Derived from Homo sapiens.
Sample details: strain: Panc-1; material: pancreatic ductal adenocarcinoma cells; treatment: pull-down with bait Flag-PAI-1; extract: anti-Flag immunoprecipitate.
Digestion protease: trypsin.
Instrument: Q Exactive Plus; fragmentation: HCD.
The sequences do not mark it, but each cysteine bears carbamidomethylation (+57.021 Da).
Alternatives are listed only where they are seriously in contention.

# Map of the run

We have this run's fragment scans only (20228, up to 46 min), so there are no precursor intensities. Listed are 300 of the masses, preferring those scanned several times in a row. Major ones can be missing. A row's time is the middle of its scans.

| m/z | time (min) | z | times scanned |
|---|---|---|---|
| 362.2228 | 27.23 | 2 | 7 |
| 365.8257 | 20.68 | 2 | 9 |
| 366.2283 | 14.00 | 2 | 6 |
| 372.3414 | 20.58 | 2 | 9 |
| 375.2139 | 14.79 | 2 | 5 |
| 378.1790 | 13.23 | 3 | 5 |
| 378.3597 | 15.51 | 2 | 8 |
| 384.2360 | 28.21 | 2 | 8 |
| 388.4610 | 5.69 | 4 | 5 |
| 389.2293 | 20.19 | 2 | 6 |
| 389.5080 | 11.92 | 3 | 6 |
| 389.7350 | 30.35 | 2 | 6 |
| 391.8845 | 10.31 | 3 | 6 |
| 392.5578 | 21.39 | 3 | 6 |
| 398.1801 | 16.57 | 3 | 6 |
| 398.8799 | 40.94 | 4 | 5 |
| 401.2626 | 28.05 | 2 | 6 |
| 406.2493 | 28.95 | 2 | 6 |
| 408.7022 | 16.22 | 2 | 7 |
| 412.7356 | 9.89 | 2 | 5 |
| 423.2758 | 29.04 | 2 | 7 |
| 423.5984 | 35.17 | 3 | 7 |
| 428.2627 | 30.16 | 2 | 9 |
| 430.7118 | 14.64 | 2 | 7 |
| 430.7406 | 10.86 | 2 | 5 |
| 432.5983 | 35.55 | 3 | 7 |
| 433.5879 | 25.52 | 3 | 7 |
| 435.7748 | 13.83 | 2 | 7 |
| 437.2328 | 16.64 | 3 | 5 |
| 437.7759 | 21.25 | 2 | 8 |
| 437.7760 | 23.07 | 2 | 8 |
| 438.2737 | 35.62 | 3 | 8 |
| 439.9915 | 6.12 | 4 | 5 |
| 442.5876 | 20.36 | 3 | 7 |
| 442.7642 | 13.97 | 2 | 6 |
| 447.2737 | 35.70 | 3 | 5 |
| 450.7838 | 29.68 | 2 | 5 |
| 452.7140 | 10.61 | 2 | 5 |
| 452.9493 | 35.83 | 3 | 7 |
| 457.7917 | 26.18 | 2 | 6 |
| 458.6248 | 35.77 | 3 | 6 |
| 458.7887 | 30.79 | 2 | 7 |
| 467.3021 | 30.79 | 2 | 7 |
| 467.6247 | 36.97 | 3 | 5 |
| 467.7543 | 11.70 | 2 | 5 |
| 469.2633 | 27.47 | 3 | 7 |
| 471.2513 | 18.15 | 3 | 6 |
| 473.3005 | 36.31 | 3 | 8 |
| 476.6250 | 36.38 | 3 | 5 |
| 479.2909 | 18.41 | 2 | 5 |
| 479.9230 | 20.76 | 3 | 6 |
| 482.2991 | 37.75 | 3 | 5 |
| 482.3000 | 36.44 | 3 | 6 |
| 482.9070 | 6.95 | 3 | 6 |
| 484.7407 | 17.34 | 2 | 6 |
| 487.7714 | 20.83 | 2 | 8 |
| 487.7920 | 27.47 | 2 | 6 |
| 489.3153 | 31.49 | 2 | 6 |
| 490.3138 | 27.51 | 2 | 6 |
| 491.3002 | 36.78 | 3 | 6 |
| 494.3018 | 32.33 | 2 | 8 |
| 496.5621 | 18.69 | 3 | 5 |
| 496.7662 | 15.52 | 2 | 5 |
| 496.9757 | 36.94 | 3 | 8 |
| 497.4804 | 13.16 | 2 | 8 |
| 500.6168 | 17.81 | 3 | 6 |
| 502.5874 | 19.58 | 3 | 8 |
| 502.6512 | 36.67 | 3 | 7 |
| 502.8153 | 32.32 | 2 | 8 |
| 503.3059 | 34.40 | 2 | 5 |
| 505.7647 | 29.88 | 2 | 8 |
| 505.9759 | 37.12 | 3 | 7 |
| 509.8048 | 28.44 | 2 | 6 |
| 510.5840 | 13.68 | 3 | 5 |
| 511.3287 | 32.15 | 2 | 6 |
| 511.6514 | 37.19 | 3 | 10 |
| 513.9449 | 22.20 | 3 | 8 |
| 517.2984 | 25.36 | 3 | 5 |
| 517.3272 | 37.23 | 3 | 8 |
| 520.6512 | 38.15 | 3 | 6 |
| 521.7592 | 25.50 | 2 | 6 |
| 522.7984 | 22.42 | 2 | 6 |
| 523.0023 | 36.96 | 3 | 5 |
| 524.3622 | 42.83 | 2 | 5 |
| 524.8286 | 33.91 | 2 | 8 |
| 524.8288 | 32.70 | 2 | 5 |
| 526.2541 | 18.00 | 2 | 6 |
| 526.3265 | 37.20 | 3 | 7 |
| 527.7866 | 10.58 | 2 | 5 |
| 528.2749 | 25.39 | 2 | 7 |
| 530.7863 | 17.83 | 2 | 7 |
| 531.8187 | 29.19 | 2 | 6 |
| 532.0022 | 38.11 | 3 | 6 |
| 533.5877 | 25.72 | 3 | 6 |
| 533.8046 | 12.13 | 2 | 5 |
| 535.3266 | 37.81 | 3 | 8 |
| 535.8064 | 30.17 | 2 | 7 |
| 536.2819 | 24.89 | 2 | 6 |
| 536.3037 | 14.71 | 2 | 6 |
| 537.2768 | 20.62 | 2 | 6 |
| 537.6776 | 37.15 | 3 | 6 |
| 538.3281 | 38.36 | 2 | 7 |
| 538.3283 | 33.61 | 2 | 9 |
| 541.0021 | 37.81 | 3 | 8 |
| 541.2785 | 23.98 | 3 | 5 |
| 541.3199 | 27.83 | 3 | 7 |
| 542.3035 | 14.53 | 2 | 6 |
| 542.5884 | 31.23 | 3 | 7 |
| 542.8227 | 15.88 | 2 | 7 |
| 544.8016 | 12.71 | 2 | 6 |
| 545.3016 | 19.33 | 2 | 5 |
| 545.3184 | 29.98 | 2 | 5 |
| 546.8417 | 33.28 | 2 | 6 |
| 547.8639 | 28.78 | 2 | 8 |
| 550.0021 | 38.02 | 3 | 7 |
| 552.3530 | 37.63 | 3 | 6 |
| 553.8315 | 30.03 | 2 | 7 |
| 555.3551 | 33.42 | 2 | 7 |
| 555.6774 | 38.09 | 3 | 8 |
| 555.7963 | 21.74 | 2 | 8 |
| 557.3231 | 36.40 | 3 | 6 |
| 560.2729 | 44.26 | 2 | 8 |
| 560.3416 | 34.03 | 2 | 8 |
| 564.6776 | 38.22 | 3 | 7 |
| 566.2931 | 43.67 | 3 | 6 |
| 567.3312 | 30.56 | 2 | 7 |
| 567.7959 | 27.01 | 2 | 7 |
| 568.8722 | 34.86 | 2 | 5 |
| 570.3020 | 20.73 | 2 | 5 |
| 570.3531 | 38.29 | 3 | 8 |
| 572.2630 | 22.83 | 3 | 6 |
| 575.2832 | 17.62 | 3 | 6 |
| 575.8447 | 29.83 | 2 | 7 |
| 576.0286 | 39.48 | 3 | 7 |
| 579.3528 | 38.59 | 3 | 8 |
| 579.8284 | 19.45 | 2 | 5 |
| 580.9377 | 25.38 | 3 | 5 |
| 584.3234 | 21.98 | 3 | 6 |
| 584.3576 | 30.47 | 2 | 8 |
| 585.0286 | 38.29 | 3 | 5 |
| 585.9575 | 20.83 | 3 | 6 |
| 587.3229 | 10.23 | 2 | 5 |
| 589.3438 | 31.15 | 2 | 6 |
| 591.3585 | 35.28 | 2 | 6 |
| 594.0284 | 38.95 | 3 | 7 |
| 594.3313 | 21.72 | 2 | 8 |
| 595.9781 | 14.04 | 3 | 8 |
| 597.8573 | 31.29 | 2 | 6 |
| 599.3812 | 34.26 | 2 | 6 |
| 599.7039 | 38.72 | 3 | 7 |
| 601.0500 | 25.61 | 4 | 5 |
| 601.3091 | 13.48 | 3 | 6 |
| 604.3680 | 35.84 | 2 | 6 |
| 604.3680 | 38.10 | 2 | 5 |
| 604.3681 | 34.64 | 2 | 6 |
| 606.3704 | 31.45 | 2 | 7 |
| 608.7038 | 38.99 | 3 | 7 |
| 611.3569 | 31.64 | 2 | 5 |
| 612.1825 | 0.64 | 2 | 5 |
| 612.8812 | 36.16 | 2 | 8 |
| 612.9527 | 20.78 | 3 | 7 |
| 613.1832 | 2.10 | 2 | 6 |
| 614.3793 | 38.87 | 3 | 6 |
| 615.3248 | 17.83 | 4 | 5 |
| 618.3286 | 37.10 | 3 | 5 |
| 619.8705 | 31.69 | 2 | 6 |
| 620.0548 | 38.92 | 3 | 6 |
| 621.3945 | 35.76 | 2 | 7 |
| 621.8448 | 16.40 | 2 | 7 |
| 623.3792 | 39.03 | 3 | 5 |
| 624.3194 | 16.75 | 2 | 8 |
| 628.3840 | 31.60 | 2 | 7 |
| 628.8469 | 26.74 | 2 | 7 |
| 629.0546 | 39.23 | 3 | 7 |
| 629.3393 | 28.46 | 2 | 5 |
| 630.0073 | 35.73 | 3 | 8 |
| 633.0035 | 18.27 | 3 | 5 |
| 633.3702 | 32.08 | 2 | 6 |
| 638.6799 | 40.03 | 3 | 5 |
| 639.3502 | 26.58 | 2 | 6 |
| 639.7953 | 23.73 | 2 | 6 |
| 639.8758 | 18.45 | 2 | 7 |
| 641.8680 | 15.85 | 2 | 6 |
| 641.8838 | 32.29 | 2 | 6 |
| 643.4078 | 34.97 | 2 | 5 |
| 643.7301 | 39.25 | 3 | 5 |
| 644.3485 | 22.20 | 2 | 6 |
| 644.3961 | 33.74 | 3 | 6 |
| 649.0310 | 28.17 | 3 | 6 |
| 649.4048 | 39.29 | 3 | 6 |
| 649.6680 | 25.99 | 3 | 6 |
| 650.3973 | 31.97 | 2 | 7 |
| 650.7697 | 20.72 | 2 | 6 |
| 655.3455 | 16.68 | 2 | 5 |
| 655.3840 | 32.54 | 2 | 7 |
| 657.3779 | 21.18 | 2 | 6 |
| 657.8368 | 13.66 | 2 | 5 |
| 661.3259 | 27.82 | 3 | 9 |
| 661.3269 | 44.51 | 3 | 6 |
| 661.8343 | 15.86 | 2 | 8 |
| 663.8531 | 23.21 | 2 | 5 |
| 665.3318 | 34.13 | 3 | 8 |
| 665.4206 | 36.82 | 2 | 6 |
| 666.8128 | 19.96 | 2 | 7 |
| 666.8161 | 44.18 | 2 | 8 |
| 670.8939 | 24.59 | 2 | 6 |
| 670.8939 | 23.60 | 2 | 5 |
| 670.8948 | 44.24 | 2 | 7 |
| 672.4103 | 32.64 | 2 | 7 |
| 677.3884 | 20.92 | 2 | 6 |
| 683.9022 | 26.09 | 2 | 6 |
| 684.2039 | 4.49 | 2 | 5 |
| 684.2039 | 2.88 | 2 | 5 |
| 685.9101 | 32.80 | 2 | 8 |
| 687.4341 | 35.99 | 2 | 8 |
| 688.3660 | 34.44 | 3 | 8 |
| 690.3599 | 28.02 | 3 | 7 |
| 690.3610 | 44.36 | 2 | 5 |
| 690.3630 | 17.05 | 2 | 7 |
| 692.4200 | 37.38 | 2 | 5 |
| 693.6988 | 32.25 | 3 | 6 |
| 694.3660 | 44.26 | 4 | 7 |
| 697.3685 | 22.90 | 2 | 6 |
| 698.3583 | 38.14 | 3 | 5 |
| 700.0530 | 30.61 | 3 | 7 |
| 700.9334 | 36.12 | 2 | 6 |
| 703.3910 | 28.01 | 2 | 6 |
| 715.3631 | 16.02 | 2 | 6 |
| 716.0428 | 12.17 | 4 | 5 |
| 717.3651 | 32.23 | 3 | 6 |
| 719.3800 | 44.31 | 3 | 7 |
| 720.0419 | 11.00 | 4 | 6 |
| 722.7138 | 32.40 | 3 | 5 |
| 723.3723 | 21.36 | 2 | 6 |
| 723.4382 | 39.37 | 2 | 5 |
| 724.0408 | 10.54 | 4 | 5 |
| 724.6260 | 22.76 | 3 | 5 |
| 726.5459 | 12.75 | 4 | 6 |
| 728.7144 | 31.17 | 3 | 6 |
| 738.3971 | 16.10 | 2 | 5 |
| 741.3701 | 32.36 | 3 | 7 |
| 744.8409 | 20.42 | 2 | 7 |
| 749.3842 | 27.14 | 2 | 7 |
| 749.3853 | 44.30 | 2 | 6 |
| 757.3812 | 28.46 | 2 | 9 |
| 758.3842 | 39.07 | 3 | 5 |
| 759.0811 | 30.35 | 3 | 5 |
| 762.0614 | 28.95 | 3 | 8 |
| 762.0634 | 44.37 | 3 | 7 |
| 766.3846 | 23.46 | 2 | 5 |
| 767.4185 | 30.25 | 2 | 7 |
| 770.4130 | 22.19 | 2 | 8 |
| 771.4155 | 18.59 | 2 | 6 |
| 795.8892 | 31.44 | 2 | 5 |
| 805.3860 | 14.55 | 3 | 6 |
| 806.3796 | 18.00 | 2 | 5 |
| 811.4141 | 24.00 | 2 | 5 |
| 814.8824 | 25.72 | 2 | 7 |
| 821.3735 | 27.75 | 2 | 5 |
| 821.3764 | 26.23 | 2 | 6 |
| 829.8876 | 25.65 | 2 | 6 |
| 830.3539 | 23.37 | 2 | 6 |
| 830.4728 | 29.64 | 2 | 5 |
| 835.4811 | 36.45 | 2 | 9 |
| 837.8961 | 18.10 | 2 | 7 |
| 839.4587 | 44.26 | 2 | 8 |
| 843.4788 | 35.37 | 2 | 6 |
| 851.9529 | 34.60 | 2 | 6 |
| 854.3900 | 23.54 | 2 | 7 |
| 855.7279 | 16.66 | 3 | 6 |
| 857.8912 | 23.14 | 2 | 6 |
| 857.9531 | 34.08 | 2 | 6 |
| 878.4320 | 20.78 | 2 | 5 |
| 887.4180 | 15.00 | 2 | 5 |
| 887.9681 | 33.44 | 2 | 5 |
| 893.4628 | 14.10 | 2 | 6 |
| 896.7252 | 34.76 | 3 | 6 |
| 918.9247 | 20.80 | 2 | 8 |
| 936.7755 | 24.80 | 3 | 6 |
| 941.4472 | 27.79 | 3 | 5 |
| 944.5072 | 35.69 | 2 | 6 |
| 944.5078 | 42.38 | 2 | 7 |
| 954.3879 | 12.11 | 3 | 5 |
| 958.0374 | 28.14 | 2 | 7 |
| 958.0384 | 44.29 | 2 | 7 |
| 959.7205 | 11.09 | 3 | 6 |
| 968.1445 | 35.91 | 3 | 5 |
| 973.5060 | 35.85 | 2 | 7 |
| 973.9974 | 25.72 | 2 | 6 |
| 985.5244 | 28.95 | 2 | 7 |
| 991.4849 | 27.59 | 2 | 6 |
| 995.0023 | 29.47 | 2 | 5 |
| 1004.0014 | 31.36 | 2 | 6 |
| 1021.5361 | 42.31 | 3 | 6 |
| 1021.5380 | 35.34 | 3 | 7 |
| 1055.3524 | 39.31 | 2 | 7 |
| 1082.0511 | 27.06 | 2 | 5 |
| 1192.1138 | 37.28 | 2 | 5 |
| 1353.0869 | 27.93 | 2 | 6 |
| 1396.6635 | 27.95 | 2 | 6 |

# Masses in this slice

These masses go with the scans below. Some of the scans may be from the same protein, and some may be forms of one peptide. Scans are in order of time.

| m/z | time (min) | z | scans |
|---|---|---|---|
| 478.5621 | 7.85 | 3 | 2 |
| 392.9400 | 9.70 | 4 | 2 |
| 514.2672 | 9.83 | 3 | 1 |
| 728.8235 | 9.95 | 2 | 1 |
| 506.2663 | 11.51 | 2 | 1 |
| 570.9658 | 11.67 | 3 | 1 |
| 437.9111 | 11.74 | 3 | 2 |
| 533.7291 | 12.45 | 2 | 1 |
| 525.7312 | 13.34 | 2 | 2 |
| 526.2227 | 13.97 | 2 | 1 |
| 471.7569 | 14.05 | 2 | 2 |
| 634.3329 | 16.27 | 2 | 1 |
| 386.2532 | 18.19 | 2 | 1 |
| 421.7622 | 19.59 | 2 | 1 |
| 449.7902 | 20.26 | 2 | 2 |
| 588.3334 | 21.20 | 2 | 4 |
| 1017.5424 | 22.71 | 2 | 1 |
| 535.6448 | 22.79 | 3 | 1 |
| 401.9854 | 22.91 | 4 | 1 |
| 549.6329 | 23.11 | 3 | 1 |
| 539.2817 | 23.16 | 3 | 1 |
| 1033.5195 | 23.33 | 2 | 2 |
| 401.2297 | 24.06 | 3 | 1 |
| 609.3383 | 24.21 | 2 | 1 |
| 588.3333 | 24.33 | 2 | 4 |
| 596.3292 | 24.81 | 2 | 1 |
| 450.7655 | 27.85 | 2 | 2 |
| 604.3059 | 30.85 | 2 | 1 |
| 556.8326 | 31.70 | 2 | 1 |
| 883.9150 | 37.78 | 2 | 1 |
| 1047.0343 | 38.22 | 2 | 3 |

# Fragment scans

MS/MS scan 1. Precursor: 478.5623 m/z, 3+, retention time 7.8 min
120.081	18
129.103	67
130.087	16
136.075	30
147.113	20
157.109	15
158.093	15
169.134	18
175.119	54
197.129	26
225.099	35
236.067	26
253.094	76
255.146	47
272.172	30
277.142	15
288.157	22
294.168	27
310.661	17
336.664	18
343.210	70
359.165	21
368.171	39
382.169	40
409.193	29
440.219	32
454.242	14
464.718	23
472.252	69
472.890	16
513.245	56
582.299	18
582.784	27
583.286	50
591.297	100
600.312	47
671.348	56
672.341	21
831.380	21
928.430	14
Call: DHRPPCAQEAPR
Conf.: 99%
From: Sequestosome-1 (SQSTM1, Q13501)
Marked peaks:
175.119 → y1
272.172 → y2
343.210 → y3
472.252 → y4
600.312 → y5
671.348 → y6
831.380 → y7
928.430 → y8
464.718 → y8^2+
513.245 → y9^2+
591.297 → y10^2+
440.219 → y11^3+
253.094 → b2
409.193 → b3
382.169 → b6^2+
157.109 → y1-H2O
158.093 → y1-NH3
255.146 → y2-NH3
454.242 → y4-H2O
582.299 → y5-H2O
583.286 → y5-NH3
582.784 → y10-NH3^2+
225.099 → a2
472.890 → precursor-NH3^3+
294.168 → int(HR)

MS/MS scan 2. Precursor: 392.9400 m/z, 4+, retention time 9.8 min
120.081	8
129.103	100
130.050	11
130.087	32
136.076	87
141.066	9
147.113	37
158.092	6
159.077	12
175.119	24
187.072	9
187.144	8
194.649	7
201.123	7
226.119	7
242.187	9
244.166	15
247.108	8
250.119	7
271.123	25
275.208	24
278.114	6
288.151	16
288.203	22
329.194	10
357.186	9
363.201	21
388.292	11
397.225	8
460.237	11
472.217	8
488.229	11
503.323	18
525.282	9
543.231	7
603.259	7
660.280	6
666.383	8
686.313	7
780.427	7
Call: MRAEDGENYDIKK
Conf.: 99%
From: Tubulin-specific chaperone A (TBCA, O75347)
Marked peaks:
147.113 → y1
275.208 → y2
388.292 → y3
194.649 → y3^2+
503.323 → y4
666.383 → y5
780.427 → y6
288.151 → b2
488.229 → b4
603.259 → b5
660.280 → b6
129.103 → y1-H2O
130.087 → y1-NH3
271.123 → b2-NH3
460.237 → a4
159.077 → int(GE-CO)
187.072 → int(GE)
242.187 → int(IK)
250.119 → int(NY-CO)
278.114 → int(NY)
357.186 → int(RAE)
472.217 → int(RAED)
136.076 → imm Y

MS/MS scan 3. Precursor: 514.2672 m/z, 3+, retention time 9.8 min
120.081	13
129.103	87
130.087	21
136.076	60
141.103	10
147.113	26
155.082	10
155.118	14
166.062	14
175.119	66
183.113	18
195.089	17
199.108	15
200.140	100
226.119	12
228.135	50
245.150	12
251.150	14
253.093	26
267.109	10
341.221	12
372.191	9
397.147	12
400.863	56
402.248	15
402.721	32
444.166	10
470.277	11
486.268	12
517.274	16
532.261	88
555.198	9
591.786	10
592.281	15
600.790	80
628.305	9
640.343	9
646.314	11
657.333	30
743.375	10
Call: NLIHGSDSVESARR
Conf.: 90%
From: Nucleoside diphosphate kinase 3 (NME3, Q13232)
Marked peaks:
175.119 → y1
245.150 → y4^2+
402.721 → y7^2+
532.261 → y10^2+
600.790 → y11^2+
400.863 → y11^3+
657.333 → y12^2+
228.135 → b2
341.221 → b3
591.786 → y11-H2O^2+
592.281 → y11-NH3^2+
200.140 → a2
195.089 → int(HG)
251.150 → int(IH)
397.147 → int(HGSD)

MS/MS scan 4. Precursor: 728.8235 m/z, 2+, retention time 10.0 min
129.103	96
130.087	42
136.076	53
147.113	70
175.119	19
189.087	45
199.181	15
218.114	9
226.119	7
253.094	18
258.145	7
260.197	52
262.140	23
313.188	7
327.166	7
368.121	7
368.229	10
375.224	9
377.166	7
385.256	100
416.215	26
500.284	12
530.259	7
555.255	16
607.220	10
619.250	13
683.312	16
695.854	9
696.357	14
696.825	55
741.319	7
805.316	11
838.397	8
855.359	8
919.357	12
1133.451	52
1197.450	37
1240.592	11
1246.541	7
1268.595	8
Call: M(ox)RAEDGENYDIK
Conf.: 99%
From: Tubulin-specific chaperone A (TBCA, O75347)
Marked peaks:
147.113 → y1
260.197 → y2
375.224 → y3
838.397 → y7
619.250 → b5
805.316 → b7
919.357 → b8
1197.450 → b10
129.103 → y1-H2O
130.087 → y1-NH3
555.255 → b5-CH4SO
741.319 → b7-CH4SO
855.359 → b8-CH4SO
1133.451 → b10-CH4SO
1246.541 → b11-CH4SO
696.825 → precursor-CH4SO^2+
136.076 → imm Y

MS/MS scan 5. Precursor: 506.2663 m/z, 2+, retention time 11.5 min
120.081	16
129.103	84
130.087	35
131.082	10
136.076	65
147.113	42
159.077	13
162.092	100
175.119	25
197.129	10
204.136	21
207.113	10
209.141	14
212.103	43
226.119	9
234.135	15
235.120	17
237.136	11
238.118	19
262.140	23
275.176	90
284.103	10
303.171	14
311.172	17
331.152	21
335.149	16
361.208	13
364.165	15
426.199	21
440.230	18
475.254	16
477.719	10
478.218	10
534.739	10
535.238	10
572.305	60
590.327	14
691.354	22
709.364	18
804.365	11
Call: (+26)-IYHPNVDK
Conf.: 90%
From: Ubiquitin-conjugating enzyme E2 N (UBE2N, P61088) (or a close relative)
Marked peaks:
147.113 → y1
262.140 → y2
361.208 → y3
475.254 → y4
572.305 → y5
709.364 → y6
303.171 → b2
440.230 → b3
129.103 → y1-H2O
130.087 → y1-NH3
691.354 → y6-H2O
275.176 → a2
212.103 → int(PN)
235.120 → int(HP)
311.172 → int(PNV)
426.199 → int(PNVD)
136.076 → imm Y

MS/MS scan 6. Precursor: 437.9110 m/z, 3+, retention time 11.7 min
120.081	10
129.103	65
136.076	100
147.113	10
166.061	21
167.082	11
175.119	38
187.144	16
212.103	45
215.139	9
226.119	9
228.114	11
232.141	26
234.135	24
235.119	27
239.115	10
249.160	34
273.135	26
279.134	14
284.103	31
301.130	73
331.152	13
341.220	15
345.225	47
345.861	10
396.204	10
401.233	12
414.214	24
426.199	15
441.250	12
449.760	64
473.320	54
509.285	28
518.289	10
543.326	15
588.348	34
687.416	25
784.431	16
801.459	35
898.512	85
Call: IYHPNVDKLGR
Conf.: 99%
From: Ubiquitin-conjugating enzyme E2 N (UBE2N, P61088)
Marked peaks:
175.119 → y1
232.141 → y2
345.225 → y3
473.320 → y4
588.348 → y5
687.416 → y6
801.459 → y7
401.233 → y7^2+
898.512 → y8
449.760 → y8^2+
518.289 → y9^2+
345.861 → y9^3+
414.214 → b3
784.431 → y7-NH3
441.250 → y8-NH3^2+
509.285 → y9-H2O^2+
396.204 → b3-H2O
249.160 → a2
212.103 → int(PN)
235.119 → int(HP)
273.135 → int(YH-CO)
301.130 → int(YH)
426.199 → int(PNVD)
136.076 → imm Y

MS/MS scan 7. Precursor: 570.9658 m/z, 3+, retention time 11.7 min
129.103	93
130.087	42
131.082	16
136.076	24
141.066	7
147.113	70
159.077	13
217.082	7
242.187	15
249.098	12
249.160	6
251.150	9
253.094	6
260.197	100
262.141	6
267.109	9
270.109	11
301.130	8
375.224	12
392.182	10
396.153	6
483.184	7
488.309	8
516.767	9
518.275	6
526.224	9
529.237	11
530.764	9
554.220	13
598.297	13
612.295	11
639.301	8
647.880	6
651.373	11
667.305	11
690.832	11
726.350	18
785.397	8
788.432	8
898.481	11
Call: ASEEHLKQHYIDLK
Conf.: 99%
From: Isoform 3 of Nucleoside diphosphate kinase B (NME2, P22392-2) (or a close relative)
Marked peaks:
147.113 → y1
260.197 → y2
375.224 → y3
488.309 → y4
651.373 → y5
788.432 → y6
518.275 → y12^3+
159.077 → b2
554.220 → b5
667.305 → b6
530.764 → b9^2+
612.295 → b10^2+
726.350 → b12^2+
129.103 → y1-H2O
130.087 → y1-NH3
242.187 → y2-H2O
898.481 → y7-H2O
141.066 → b2-H2O
270.109 → b3-H2O
131.082 → a2
526.224 → a5
217.082 → int(SE)
249.098 → int(EH-H2O)
251.150 → int(HL)
267.109 → int(EH)
301.130 → int(HY)
392.182 → int(YID)
396.153 → int(EEH)
483.184 → int(SEEH)
529.237 → int(HYID)
136.076 → imm Y

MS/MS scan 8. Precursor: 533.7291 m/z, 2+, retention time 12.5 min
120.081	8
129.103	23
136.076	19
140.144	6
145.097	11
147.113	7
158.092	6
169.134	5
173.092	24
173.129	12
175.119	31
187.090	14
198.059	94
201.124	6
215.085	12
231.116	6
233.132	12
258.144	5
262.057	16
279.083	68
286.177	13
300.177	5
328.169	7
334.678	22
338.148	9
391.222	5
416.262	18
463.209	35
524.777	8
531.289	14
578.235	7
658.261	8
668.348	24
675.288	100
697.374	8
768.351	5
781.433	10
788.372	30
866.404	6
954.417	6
Call: MM(ox)IPDCQR
Conf.: 85%
Close rivals: M(ox)MIPDCQR 15%
From: Tubulin-specific chaperone A (TBCA, O75347)
Marked peaks for the first candidate:
175.119 → y1
463.209 → y3
578.235 → y4
675.288 → y5
338.148 → y5^2+
788.372 → y6
279.083 → b2
158.092 → y1-NH3
658.261 → y5-NH3
215.085 → b2-CH4SO
328.169 → b3-CH4SO
Likely co-fragmented peptide: TALIHDGLAR, charge 2, m/z 533.80; its peaks: b2 173.092, b3 286.177, y4 416.262, y5 531.289, y6 668.348, y7 781.433

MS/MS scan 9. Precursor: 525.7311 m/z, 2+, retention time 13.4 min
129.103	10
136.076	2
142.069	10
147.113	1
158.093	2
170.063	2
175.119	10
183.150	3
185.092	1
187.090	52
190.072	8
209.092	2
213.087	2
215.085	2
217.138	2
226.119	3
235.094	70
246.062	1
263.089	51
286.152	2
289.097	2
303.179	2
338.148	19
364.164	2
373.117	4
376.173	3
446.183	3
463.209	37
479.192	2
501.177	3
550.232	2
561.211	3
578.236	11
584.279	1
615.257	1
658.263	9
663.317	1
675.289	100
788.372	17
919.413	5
Relative to scan 8, this peptide measures about 16.00 Da lighter. The peaks in common include that scan's y1, y3, y4, y5, y5^2+ and y6. Shifted by that mass: that scan's b2 to 263.089.
Call: MMIPDCQR
Conf.: 99%
From: Tubulin-specific chaperone A (TBCA, O75347)
Marked peaks:
175.119 → y1
303.179 → y2
463.209 → y3
578.236 → y4
675.289 → y5
338.148 → y5^2+
788.372 → y6
919.413 → y7
263.089 → b2
376.173 → b3
158.093 → y1-NH3
286.152 → y2-NH3
446.183 → y3-NH3
561.211 → y4-NH3
658.263 → y5-NH3
235.094 → a2
185.092 → int(PD-CO)
213.087 → int(PD)
289.097 → int(CQ)
373.117 → int(PDC)
501.177 → int(PDCQ)

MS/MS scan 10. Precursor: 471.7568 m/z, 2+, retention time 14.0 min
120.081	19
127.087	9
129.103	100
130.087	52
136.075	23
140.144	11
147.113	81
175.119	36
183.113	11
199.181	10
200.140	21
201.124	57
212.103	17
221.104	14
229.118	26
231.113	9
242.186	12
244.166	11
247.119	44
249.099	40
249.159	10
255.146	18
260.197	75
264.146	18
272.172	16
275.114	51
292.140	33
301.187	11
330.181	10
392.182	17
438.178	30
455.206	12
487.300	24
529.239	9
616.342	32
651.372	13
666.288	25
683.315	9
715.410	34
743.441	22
Compared with scan 7, this peptide measures about 768.38 Da lighter. Recurring here: scan 7's y1, y2 and y5.
Call: (+26)-QHYIDLK
Conf.: 55%
From: Isoform 3 of Nucleoside diphosphate kinase B (NME2, P22392-2) (or a close relative), if the peptide is right
Marked peaks:
147.113 → y1
260.197 → y2
651.372 → y5
292.140 → b2
455.206 → b3
683.315 → b5
129.103 → y1-H2O
130.087 → y1-NH3
242.186 → y2-H2O
275.114 → b2-NH3
438.178 → b3-NH3
666.288 → b5-NH3
127.087 → a1
264.146 → a2
201.124 → int(ID-CO)
229.118 → int(ID)
392.182 → int(YID)
529.239 → int(HYID)
136.075 → imm Y

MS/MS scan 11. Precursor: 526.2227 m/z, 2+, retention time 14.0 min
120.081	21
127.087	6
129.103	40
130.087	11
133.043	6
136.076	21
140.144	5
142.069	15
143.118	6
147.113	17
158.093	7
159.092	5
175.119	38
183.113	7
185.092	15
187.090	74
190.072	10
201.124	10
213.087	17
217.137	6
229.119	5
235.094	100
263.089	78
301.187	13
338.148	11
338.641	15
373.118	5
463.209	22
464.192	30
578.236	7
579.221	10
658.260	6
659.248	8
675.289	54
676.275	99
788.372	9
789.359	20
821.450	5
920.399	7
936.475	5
Compared with scan 9, the neutral mass is about 0.98 Da heavier. Shared peaks include that scan's b2 and y1. Shifted by that mass, divided by the ion's charge: scan 9's y3 to 464.192, y4 to 579.221, y5 to 676.275, y5^2+ to 338.641, y6 to 789.359.
Call: MMIPDCQ(deam)R
Conf.: 95%
From: Tubulin-specific chaperone A (TBCA, O75347)
Marked peaks:
175.119 → y1
464.192 → y3
579.221 → y4
676.275 → y5
338.641 → y5^2+
789.359 → y6
920.399 → y7
263.089 → b2
158.093 → y1-NH3
658.260 → y5-H2O
659.248 → y5-NH3
235.094 → a2
185.092 → int(PD-CO)
213.087 → int(PD)
373.118 → int(PDC)
133.043 → imm C(cam)

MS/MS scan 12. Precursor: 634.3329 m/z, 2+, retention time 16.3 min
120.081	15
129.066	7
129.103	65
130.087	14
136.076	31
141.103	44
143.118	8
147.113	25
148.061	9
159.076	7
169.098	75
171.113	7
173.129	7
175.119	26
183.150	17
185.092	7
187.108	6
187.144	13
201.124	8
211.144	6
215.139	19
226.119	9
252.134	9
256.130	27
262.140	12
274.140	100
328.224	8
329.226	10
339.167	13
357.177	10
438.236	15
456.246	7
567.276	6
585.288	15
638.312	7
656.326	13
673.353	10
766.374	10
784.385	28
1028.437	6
Call: SPATVEAQPLPAS
Conf.: 99%
From: Coiled-coil-helix-coiled-coil-helix domain-containing protein 5 (CHCHD5, Q9BSY4)
Marked peaks:
274.140 → y3
185.092 → b2
256.130 → b3
357.177 → b4
456.246 → b5
585.288 → b6
656.326 → b7
784.385 → b8
159.076 → y2-H2O
339.167 → b4-H2O
438.236 → b5-H2O
567.276 → b6-H2O
638.312 → b7-H2O
766.374 → b8-H2O

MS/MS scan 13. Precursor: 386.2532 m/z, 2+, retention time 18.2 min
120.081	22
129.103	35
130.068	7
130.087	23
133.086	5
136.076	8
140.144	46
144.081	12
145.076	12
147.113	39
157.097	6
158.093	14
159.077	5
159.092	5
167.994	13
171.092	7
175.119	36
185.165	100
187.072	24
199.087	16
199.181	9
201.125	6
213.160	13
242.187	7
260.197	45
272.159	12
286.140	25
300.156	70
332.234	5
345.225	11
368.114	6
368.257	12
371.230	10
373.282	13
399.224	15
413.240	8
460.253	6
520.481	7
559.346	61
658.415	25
Call: IVEGILK
Conf.: 55%
Close rivals: LVGEIIK 25%
From: Elongin-B (ELOB, Q15370), if the peptide is right
Marked peaks for the first candidate:
147.113 → y1
260.197 → y2
373.282 → y3
559.346 → y5
658.415 → y6
213.160 → b2
399.224 → b4
129.103 → y1-H2O
130.087 → y1-NH3
242.187 → y2-H2O
185.165 → a2
371.230 → a4
159.077 → int(EG-CO)
187.072 → int(EG)
286.140 → int(VEG)
300.156 → int(EGI)
413.240 → int(EGIL)

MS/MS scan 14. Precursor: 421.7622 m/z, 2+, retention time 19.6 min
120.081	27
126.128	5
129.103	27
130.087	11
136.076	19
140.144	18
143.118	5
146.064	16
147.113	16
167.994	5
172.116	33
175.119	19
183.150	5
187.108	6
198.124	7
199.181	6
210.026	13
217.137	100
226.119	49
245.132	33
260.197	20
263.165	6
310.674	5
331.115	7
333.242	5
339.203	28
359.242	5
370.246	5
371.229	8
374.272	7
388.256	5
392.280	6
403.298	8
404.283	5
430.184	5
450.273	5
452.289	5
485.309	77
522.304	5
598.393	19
Call: MLIPQLK
Conf.: 99%
From: Mediator of RNA polymerase II transcription subunit 29 (MED29, Q9NX70)
Marked peaks:
147.113 → y1
260.197 → y2
388.256 → y3
485.309 → y4
598.393 → y5
245.132 → b2
129.103 → y1-H2O
130.087 → y1-NH3
370.246 → y3-H2O
371.229 → y3-NH3
217.137 → a2
198.124 → int(PQ-CO)
226.119 → int(PQ)
339.203 → int(IPQ)
452.289 → int(LIPQ)

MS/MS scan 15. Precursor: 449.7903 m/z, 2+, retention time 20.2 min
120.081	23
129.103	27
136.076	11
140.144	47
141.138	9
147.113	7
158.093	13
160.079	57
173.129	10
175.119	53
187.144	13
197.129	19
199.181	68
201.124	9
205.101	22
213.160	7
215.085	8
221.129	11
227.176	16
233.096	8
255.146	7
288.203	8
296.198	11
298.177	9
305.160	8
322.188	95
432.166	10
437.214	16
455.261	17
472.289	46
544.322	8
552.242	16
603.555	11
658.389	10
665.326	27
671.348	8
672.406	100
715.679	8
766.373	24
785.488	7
Call: LISLPLSR
Conf.: 98%
From: Chromatin accessibility complex protein 1 (CHRAC1, Q9NRG0)
Marked peaks:
175.119 → y1
472.289 → y4
672.406 → y6
785.488 → y7
227.176 → b2
158.093 → y1-NH3
455.261 → y4-NH3
296.198 → b3-H2O
199.181 → a2
298.177 → int(SLP)

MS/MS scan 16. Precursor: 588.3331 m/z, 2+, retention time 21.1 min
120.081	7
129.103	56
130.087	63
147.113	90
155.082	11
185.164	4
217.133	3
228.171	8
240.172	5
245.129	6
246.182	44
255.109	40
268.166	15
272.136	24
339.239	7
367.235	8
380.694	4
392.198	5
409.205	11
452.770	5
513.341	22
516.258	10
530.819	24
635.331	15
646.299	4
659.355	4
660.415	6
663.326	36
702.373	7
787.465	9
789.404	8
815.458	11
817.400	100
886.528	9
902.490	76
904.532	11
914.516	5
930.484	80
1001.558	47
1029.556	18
Call: DRPFFPGLVK
Conf.: 99%
From: Isoform 3 of Nucleoside diphosphate kinase B (NME2, P22392-2) (or a close relative)
Marked peaks:
147.113 → y1
246.182 → y2
513.341 → y5
660.415 → y6
904.532 → y8
452.770 → y8^2+
530.819 → y9^2+
272.136 → b2
516.258 → b4
663.326 → b5
380.694 → b6^2+
817.400 → b7
409.205 → b7^2+
930.484 → b8
1029.556 → b9
129.103 → y1-H2O
130.087 → y1-NH3
228.171 → y2-H2O
255.109 → b2-NH3
646.299 → b5-NH3
635.331 → a5
789.404 → a7
902.490 → a8
1001.558 → a9
155.082 → int(PG)
217.133 → int(PF-CO)
245.129 → int(PF)
268.166 → int(PGL)
367.235 → int(PGLV)
392.198 → int(PFF)
659.355 → int(PFFPGL)
120.081 → imm F

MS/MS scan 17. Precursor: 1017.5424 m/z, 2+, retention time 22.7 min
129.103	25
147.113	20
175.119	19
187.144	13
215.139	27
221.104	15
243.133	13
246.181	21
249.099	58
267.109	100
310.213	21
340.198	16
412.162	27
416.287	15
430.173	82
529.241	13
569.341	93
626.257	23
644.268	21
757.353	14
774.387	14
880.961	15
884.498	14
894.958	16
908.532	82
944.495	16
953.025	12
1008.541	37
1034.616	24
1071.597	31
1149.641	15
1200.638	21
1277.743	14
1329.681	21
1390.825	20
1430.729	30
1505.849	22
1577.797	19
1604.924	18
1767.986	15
Call: EHYVDLKDRPFFAGLVK
Conf.: 99%
From: Isoform 3 of Nucleoside diphosphate kinase B (NME2, P22392-2) (or a close relative)
Marked peaks:
147.113 → y1
246.181 → y2
416.287 → y4
1034.616 → y9
1149.641 → y10
1277.743 → y11
1390.825 → y12
1505.849 → y13
1604.924 → y14
1767.986 → y15
884.498 → y15^2+
953.025 → y16^2+
267.109 → b2
430.173 → b3
529.241 → b4
644.268 → b5
757.353 → b6
774.387 → b12^2+
894.958 → b15^2+
944.495 → b16^2+
129.103 → y1-H2O
249.099 → b2-H2O
412.162 → b3-H2O
626.257 → b5-H2O
1008.541 → precursor-H2O^2+

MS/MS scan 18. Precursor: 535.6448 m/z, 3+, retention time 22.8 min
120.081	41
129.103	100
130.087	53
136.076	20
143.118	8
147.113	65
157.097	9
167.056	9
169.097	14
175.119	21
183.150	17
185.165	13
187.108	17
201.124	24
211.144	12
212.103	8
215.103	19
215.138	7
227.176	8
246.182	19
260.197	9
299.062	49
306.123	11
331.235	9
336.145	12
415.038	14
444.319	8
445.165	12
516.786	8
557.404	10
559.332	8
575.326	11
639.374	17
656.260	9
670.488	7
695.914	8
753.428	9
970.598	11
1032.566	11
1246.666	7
Against scan 17, the neutral mass is about 429.16 Da lighter. Recurring here: scan 17's y1 and y2. Shifted by that mass: scan 17's b5 to 215.103 (b2 here).
Call: VDLKDRPFFAGLVK
Conf.: 99%
From: Isoform 3 of Nucleoside diphosphate kinase B (NME2, P22392-2) (or a close relative)
Marked peaks:
147.113 → y1
246.182 → y2
575.326 → y10^2+
639.374 → y11^2+
695.914 → y12^2+
753.428 → y13^2+
215.103 → b2
1246.666 → b11
129.103 → y1-H2O
130.087 → y1-NH3
187.108 → a2
120.081 → imm F

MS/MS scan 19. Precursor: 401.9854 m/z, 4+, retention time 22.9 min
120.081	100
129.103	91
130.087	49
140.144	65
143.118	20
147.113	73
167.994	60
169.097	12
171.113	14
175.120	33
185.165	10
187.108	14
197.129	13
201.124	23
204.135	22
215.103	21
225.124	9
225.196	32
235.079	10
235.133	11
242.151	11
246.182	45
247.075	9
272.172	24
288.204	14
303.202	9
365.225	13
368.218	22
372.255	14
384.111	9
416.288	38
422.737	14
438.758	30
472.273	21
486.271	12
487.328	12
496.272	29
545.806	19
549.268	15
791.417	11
The same neutral mass as scan 18, in a different charge state and at about the same time. Recurring here: scan 18's b2, y1 and y2.
Call: VDLKDRPFFAGLVK
Conf.: 90%
From: Isoform 3 of Nucleoside diphosphate kinase B (NME2, P22392-2) (or a close relative)
Marked peaks:
147.113 → y1
246.182 → y2
416.288 → y4
487.328 → y5
215.103 → b2
486.271 → b8^2+
129.103 → y1-H2O
130.087 → y1-NH3
187.108 → a2
242.151 → int(AGL)
120.081 → imm F

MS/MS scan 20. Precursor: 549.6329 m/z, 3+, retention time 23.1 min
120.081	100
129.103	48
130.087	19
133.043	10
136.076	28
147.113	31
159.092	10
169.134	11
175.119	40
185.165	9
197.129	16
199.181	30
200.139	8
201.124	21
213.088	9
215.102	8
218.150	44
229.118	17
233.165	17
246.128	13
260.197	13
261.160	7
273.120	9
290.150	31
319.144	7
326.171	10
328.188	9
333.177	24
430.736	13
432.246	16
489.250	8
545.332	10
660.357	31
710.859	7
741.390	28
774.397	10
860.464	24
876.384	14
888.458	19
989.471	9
Call: LIDRENFVDIVDAK
Conf.: 99%
From: Cytochrome c oxidase assembly factor 1 homolog (COA1, Q9GZY4)
Marked peaks:
147.113 → y1
218.150 → y2
333.177 → y3
432.246 → y4
545.332 → y5
660.357 → y6
710.859 → y12^2+
741.390 → b6
888.458 → b7
129.103 → y1-H2O
130.087 → y1-NH3
200.139 → y2-H2O
201.124 → y2-NH3
199.181 → a2
860.464 → a7
215.102 → int(VD)
229.118 → int(ID)
328.188 → int(VDI)
120.081 → imm F

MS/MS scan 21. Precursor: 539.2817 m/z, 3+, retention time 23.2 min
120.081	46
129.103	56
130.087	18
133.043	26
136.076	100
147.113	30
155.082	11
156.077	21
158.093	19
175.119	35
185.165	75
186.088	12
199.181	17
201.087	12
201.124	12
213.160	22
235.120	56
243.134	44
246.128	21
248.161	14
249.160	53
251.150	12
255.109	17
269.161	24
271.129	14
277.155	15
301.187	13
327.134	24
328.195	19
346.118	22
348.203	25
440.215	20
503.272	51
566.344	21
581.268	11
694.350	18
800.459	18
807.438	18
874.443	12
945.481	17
Call: LVNACLAEELPHIH
Conf.: 90%
From: BolA-like protein 2 (BOLA2, Q9H3K6)
Marked peaks:
156.077 → y1
269.161 → y2
503.272 → y4
874.443 → y7
945.481 → y8
213.160 → b2
251.150 → y2-H2O
185.165 → a2
346.118 → int(NAC)
348.203 → int(LPH)
133.043 → imm C(cam)

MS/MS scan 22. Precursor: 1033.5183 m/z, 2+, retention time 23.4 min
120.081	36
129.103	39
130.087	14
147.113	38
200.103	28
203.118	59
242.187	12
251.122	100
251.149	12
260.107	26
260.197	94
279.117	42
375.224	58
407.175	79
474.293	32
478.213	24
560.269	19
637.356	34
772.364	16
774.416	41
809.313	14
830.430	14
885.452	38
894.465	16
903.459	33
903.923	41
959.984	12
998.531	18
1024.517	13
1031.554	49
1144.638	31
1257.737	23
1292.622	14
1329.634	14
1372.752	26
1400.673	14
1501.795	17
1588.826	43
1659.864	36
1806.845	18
Call: FMQASEDLLKEHYVDLK
Conf.: 99%
From: Isoform 3 of Nucleoside diphosphate kinase B (NME2, P22392-2) (or a close relative)
Marked peaks:
147.113 → y1
260.197 → y2
375.224 → y3
474.293 → y4
637.356 → y5
774.416 → y6
903.459 → y7
1031.554 → y8
1144.638 → y9
1372.752 → y11
1501.795 → y12
1588.826 → y13
1659.864 → y14
830.430 → y14^2+
894.465 → y15^2+
959.984 → y16^2+
279.117 → b2
407.175 → b3
478.213 → b4
809.313 → b7
1292.622 → b11
1806.845 → b15
903.923 → b15^2+
129.103 → y1-H2O
130.087 → y1-NH3
242.187 → y2-H2O
885.452 → y7-H2O
251.122 → a2
1024.517 → precursor-H2O^2+
200.103 → int(QA)
260.107 → int(MQ)
120.081 → imm F

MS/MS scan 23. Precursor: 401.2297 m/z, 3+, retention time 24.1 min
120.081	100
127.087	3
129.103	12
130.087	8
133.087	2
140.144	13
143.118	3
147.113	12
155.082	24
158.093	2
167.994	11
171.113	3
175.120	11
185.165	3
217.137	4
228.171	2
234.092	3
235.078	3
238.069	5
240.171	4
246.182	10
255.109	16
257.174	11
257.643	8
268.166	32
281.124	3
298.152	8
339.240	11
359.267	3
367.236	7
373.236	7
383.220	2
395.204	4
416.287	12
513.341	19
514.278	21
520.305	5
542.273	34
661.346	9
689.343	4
Against scan 16, the neutral mass is about 26.02 Da heavier. Recurring here: scan 16's y1, y2 and y5. Moved by the same mass: scan 16's b2 to 298.152, b4 to 542.273, b5 to 689.343.
Call: (+26)-DRPFFPGLVK
Conf.: 85%
From: Isoform 3 of Nucleoside diphosphate kinase B (NME2, P22392-2) (or a close relative)
Marked peaks:
147.113 → y1
246.182 → y2
359.267 → y3
416.287 → y4
513.341 → y5
257.174 → y5^2+
298.152 → b2
395.204 → b3
542.273 → b4
689.343 → b5
129.103 → y1-H2O
130.087 → y1-NH3
228.171 → y2-H2O
281.124 → b2-NH3
514.278 → a4
661.346 → a5
127.087 → int(PG-CO)
143.118 → int(GL-CO)
155.082 → int(PG)
171.113 → int(GL)
268.166 → int(PGL)
367.236 → int(PGLV)
120.081 → imm F

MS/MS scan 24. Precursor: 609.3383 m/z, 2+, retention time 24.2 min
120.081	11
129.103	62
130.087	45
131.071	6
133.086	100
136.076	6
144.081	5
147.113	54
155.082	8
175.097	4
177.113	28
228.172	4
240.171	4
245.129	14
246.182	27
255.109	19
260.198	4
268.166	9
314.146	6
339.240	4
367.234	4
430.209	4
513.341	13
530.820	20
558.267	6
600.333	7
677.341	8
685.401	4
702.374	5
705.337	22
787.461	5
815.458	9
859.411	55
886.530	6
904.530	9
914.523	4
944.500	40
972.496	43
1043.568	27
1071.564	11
Relative to scan 16, the neutral mass is about 42.01 Da heavier. Recurring here: scan 16's y1, y2, y5, y8 and y9^2+. Shifted by that mass, divided by the ion's charge: that scan's b2 to 314.146, b4 to 558.267, b5 to 705.337, b7 to 859.411, b7^2+ to 430.209.
Call: (ac)-DRPFFPGLVK
Conf.: 80%
From: Isoform 3 of Nucleoside diphosphate kinase B (NME2, P22392-2) (or a close relative), if the peptide is right
Marked peaks:
147.113 → y1
246.182 → y2
513.341 → y5
904.530 → y8
530.820 → y9^2+
314.146 → b2
558.267 → b4
705.337 → b5
859.411 → b7
430.209 → b7^2+
972.496 → b8
1071.564 → b9
129.103 → y1-H2O
130.087 → y1-NH3
228.172 → y2-H2O
677.341 → a5
944.500 → a8
1043.568 → a9
600.333 → precursor-H2O^2+
155.082 → int(PG)
245.129 → int(PF)
268.166 → int(PGL)
367.234 → int(PGLV)
120.081 → imm F

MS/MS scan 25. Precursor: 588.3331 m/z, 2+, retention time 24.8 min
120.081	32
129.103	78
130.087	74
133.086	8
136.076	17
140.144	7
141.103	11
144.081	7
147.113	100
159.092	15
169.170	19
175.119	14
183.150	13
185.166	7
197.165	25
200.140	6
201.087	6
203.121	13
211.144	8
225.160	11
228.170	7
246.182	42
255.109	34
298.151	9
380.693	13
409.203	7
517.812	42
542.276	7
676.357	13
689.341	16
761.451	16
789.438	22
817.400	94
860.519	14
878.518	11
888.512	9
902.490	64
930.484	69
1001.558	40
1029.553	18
Relative to scan 18, the neutral mass is about 429.26 Da lighter. Shared peaks include that scan's y1 and y2. Shifted by that mass: that scan's b11 to 817.400 (b7 here).
Call: (+26)-DRPFFAGLVK
Conf.: 75%
From: Isoform 3 of Nucleoside diphosphate kinase B (NME2, P22392-2) (or a close relative), if the peptide is right
Marked peaks:
147.113 → y1
246.182 → y2
878.518 → y8
517.812 → y9^2+
298.151 → b2
542.276 → b4
689.341 → b5
380.693 → b6^2+
817.400 → b7
409.203 → b7^2+
930.484 → b8
1029.553 → b9
129.103 → y1-H2O
130.087 → y1-NH3
228.170 → y2-H2O
902.490 → a8
1001.558 → a9
120.081 → imm F

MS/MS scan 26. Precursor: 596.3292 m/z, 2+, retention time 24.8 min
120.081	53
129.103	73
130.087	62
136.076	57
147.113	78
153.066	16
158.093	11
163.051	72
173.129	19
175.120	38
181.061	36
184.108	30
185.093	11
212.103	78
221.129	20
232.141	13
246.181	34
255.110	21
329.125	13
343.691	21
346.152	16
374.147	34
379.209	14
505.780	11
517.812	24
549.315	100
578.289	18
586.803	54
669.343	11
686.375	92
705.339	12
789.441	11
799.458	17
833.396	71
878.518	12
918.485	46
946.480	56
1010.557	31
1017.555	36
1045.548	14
Relative to scan 18, the neutral mass is about 413.27 Da lighter. Shared peaks include scan 18's y1 and y2. Moved by the same mass: scan 18's b11 to 833.396 (b7 here).
Call: (ac)-DRPFFAGLVK
Conf.: 55%
From: Isoform 3 of Nucleoside diphosphate kinase B (NME2, P22392-2) (or a close relative), if the peptide is right
Marked peaks:
147.113 → y1
246.181 → y2
878.518 → y8
517.812 → y9^2+
705.339 → b5
833.396 → b7
946.480 → b8
1045.548 → b9
129.103 → y1-H2O
130.087 → y1-NH3
918.485 → a8
1017.555 → a9
120.081 → imm F

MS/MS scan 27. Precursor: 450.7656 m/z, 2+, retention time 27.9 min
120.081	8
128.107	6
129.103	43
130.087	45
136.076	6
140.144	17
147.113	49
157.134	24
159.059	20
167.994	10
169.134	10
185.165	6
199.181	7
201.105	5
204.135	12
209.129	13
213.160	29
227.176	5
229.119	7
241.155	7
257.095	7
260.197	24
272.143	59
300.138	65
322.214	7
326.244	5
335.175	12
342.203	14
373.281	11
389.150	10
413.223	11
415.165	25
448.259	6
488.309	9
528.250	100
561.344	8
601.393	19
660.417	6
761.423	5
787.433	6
Call: (+26)-ICLDILK
Conf.: 90%
From: Ubiquitin-conjugating enzyme E2 N (UBE2N, P61088) (or a close relative)
Marked peaks:
147.113 → y1
260.197 → y2
373.281 → y3
488.309 → y4
601.393 → y5
761.423 → y6
300.138 → b2
413.223 → b3
528.250 → b4
129.103 → y1-H2O
130.087 → y1-NH3
272.143 → a2
199.181 → int(IL-CO)
227.176 → int(IL)
229.119 → int(LD)
342.203 → int(LDI)
389.150 → int(CLD)

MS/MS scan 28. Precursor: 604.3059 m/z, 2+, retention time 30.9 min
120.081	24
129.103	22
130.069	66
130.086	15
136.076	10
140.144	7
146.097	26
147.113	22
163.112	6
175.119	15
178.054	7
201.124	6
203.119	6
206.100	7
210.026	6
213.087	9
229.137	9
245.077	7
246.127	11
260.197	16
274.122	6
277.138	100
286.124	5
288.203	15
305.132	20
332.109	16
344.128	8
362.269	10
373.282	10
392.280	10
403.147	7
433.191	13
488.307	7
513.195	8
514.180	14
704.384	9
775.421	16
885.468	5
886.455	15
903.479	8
Call: (+26)-FMQASEDLLK
Conf.: 85%
From: Isoform 3 of Nucleoside diphosphate kinase B (NME2, P22392-2) (or a close relative)
Marked peaks:
147.113 → y1
260.197 → y2
373.282 → y3
488.307 → y4
704.384 → y6
775.421 → y7
903.479 → y8
305.132 → b2
433.191 → b3
129.103 → y1-H2O
130.086 → y1-NH3
885.468 → y8-H2O
886.455 → y8-NH3
146.097 → a1
277.138 → a2
245.077 → int(ED)
332.109 → int(SED)
403.147 → int(ASED)
120.081 → imm F

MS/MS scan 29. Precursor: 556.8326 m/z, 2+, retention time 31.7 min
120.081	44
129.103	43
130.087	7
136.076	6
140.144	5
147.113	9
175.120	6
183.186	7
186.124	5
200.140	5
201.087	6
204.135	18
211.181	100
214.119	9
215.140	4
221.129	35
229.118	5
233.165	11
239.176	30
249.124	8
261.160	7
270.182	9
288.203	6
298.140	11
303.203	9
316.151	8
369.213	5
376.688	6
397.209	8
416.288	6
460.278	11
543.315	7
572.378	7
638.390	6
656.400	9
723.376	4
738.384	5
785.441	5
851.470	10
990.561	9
Call: (+26)-LVLDSVKLEA
Conf.: 40%
From: Tubulin-specific chaperone A (TBCA, O75347), if the peptide is right
Marked peaks:
460.278 → y4
239.176 → b2
201.087 → y2-H2O
211.181 → a2
298.140 → int(LDS-H2O)
316.151 → int(LDS)

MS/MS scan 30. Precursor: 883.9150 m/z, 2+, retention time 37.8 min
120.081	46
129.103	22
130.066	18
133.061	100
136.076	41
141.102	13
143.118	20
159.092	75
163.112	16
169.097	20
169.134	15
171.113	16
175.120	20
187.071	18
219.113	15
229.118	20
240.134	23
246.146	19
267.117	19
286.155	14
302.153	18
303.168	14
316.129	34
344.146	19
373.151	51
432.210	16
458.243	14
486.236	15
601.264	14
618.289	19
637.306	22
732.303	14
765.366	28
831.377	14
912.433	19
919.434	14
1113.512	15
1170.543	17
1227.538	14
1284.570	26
Call: YMNSGPVVAMVWEGLN
Conf.: 90%
From: Isoform 3 of Nucleoside diphosphate kinase B (NME2, P22392-2) (or a close relative)
Marked peaks:
133.061 → y1
246.146 → y2
303.168 → y3
432.210 → y4
618.289 → y5
919.434 → b9
229.118 → y2-NH3
601.264 → y5-NH3
732.303 → b7-NH3
831.377 → b8-NH3
267.117 → a2
143.118 → int(VA-CO)
171.113 → int(VA)
187.071 → int(EG)
286.155 → int(VW)
302.153 → int(VAM)
316.129 → int(WE)
373.151 → int(WEG)
486.236 → int(WEGL)
136.076 → imm Y
159.092 → imm W

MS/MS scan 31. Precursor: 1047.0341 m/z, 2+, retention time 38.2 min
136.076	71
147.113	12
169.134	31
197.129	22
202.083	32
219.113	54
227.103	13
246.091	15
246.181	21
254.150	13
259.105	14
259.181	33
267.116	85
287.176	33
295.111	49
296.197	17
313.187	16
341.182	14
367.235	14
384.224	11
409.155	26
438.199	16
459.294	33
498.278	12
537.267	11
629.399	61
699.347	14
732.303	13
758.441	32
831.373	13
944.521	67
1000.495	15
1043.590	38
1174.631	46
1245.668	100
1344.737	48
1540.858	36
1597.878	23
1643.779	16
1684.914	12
Relative to scan 30, this peptide measures about 326.24 Da heavier. Moved by the same mass: that scan's y1 to 459.294 (y4 here), y3 to 629.399 (y6 here), y4 to 758.441 (y7 here), y5 to 944.521 (y8 here).
Call: YMNSGPVVAMVWEGLNVVK
Conf.: 99%
From: Isoform 3 of Nucleoside diphosphate kinase B (NME2, P22392-2) (or a close relative)
Marked peaks:
147.113 → y1
246.181 → y2
459.294 → y4
629.399 → y6
758.441 → y7
944.521 → y8
1043.590 → y9
1174.631 → y10
1245.668 → y11
1344.737 → y12
1540.858 → y14
1597.878 → y15
1684.914 → y16
295.111 → b2
409.155 → b3
732.303 → b7-NH3
831.373 → b8-NH3
267.116 → a2
169.134 → int(PV-CO)
197.129 → int(PV)
202.083 → int(NS)
246.091 → int(MN)
254.150 → int(GPV)
259.105 → int(NSG)
296.197 → int(PVV)
313.187 → int(NVV)
341.182 → int(SGPV)
367.235 → int(PVVA)
384.224 → int(GLNV)
498.278 → int(PVVAM)
136.076 → imm Y

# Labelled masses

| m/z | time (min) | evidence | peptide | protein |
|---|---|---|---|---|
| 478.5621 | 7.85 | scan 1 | DHRPPCAQEAPR | SQSTM1 |
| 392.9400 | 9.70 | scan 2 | MRAEDGENYDIKK | TBCA |
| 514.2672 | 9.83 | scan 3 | NLIHGSDSVESARR | NME3 |
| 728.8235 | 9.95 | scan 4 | M(ox)RAEDGENYDIK | TBCA |
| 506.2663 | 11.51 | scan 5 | (+26)-IYHPNVDK | UBE2N (or a close relative) |
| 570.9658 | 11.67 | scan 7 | ASEEHLKQHYIDLK | NME2 (or a close relative) |
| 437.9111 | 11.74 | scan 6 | IYHPNVDKLGR | UBE2N |
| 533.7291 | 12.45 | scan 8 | MM(ox)IPDCQR (site uncertain) | TBCA |
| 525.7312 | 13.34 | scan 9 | MMIPDCQR | TBCA |
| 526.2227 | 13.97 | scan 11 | MMIPDCQ(deam)R | TBCA |
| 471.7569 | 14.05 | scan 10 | (+26)-QHYIDLK (uncertain) | NME2 (or a close relative), if the peptide is right |
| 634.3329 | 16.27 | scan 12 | SPATVEAQPLPAS | CHCHD5 |
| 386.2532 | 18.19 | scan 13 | IVEGILK (uncertain) | ELOB, if the peptide is right |
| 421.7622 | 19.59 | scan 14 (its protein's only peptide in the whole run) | MLIPQLK | MED29 (rests on one peptide) |
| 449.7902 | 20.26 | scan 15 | LISLPLSR | CHRAC1 |
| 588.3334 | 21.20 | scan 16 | DRPFFPGLVK | NME2 (or a close relative) |
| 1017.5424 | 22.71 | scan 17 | EHYVDLKDRPFFAGLVK | NME2 (or a close relative) |
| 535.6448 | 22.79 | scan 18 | VDLKDRPFFAGLVK | NME2 (or a close relative) |
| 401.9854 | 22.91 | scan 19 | VDLKDRPFFAGLVK | NME2 (or a close relative) |
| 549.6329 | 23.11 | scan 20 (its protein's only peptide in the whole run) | LIDRENFVDIVDAK | COA1 (rests on one peptide) |
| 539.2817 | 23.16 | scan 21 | LVNACLAEELPHIH | BOLA2 |
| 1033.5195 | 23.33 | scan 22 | FMQASEDLLKEHYVDLK | NME2 (or a close relative) |
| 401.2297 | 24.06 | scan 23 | (+26)-DRPFFPGLVK | NME2 (or a close relative) |
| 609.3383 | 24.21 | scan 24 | (ac)-DRPFFPGLVK (uncertain) | NME2 (or a close relative), if the peptide is right |
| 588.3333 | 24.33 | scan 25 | (+26)-DRPFFAGLVK (uncertain) | NME2 (or a close relative), if the peptide is right |
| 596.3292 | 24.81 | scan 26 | (ac)-DRPFFAGLVK (uncertain) | NME2 (or a close relative), if the peptide is right |
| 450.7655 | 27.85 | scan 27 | (+26)-ICLDILK | UBE2N (or a close relative) |
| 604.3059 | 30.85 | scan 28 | (+26)-FMQASEDLLK | NME2 (or a close relative) |
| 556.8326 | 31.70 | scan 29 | (+26)-LVLDSVKLEA (only a guess) | TBCA, if the peptide is right |
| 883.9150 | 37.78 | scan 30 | YMNSGPVVAMVWEGLN | NME2 (or a close relative) |
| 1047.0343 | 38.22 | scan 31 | YMNSGPVVAMVWEGLNVVK | NME2 (or a close relative) |

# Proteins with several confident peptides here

- Scans 2, 4, 8, 9 and 11: 3 peptides of Tubulin-specific chaperone A (TBCA, O75347). These scans cover residues 40-52 and 62-69 of its 108 residues. Scan 29 may belong here too.
- Scans 5, 6 and 27: 3 peptides of Ubiquitin-conjugating enzyme E2 N (UBE2N, P61088). These scans cover residues 75-92 of its 152 residues. 2 of the peptides could also come from a close relative.
- Scans 7, 16, 17, 18, 19, 22, 23, 28, 30 and 31: 8 peptides of Isoform 3 of Nucleoside diphosphate kinase B (NME2, P22392-2). These scans cover residues 40-66 and 158-200 of its 267 residues. Each could also come from a close relative. Scans 10, 24, 25 and 26 may belong here too.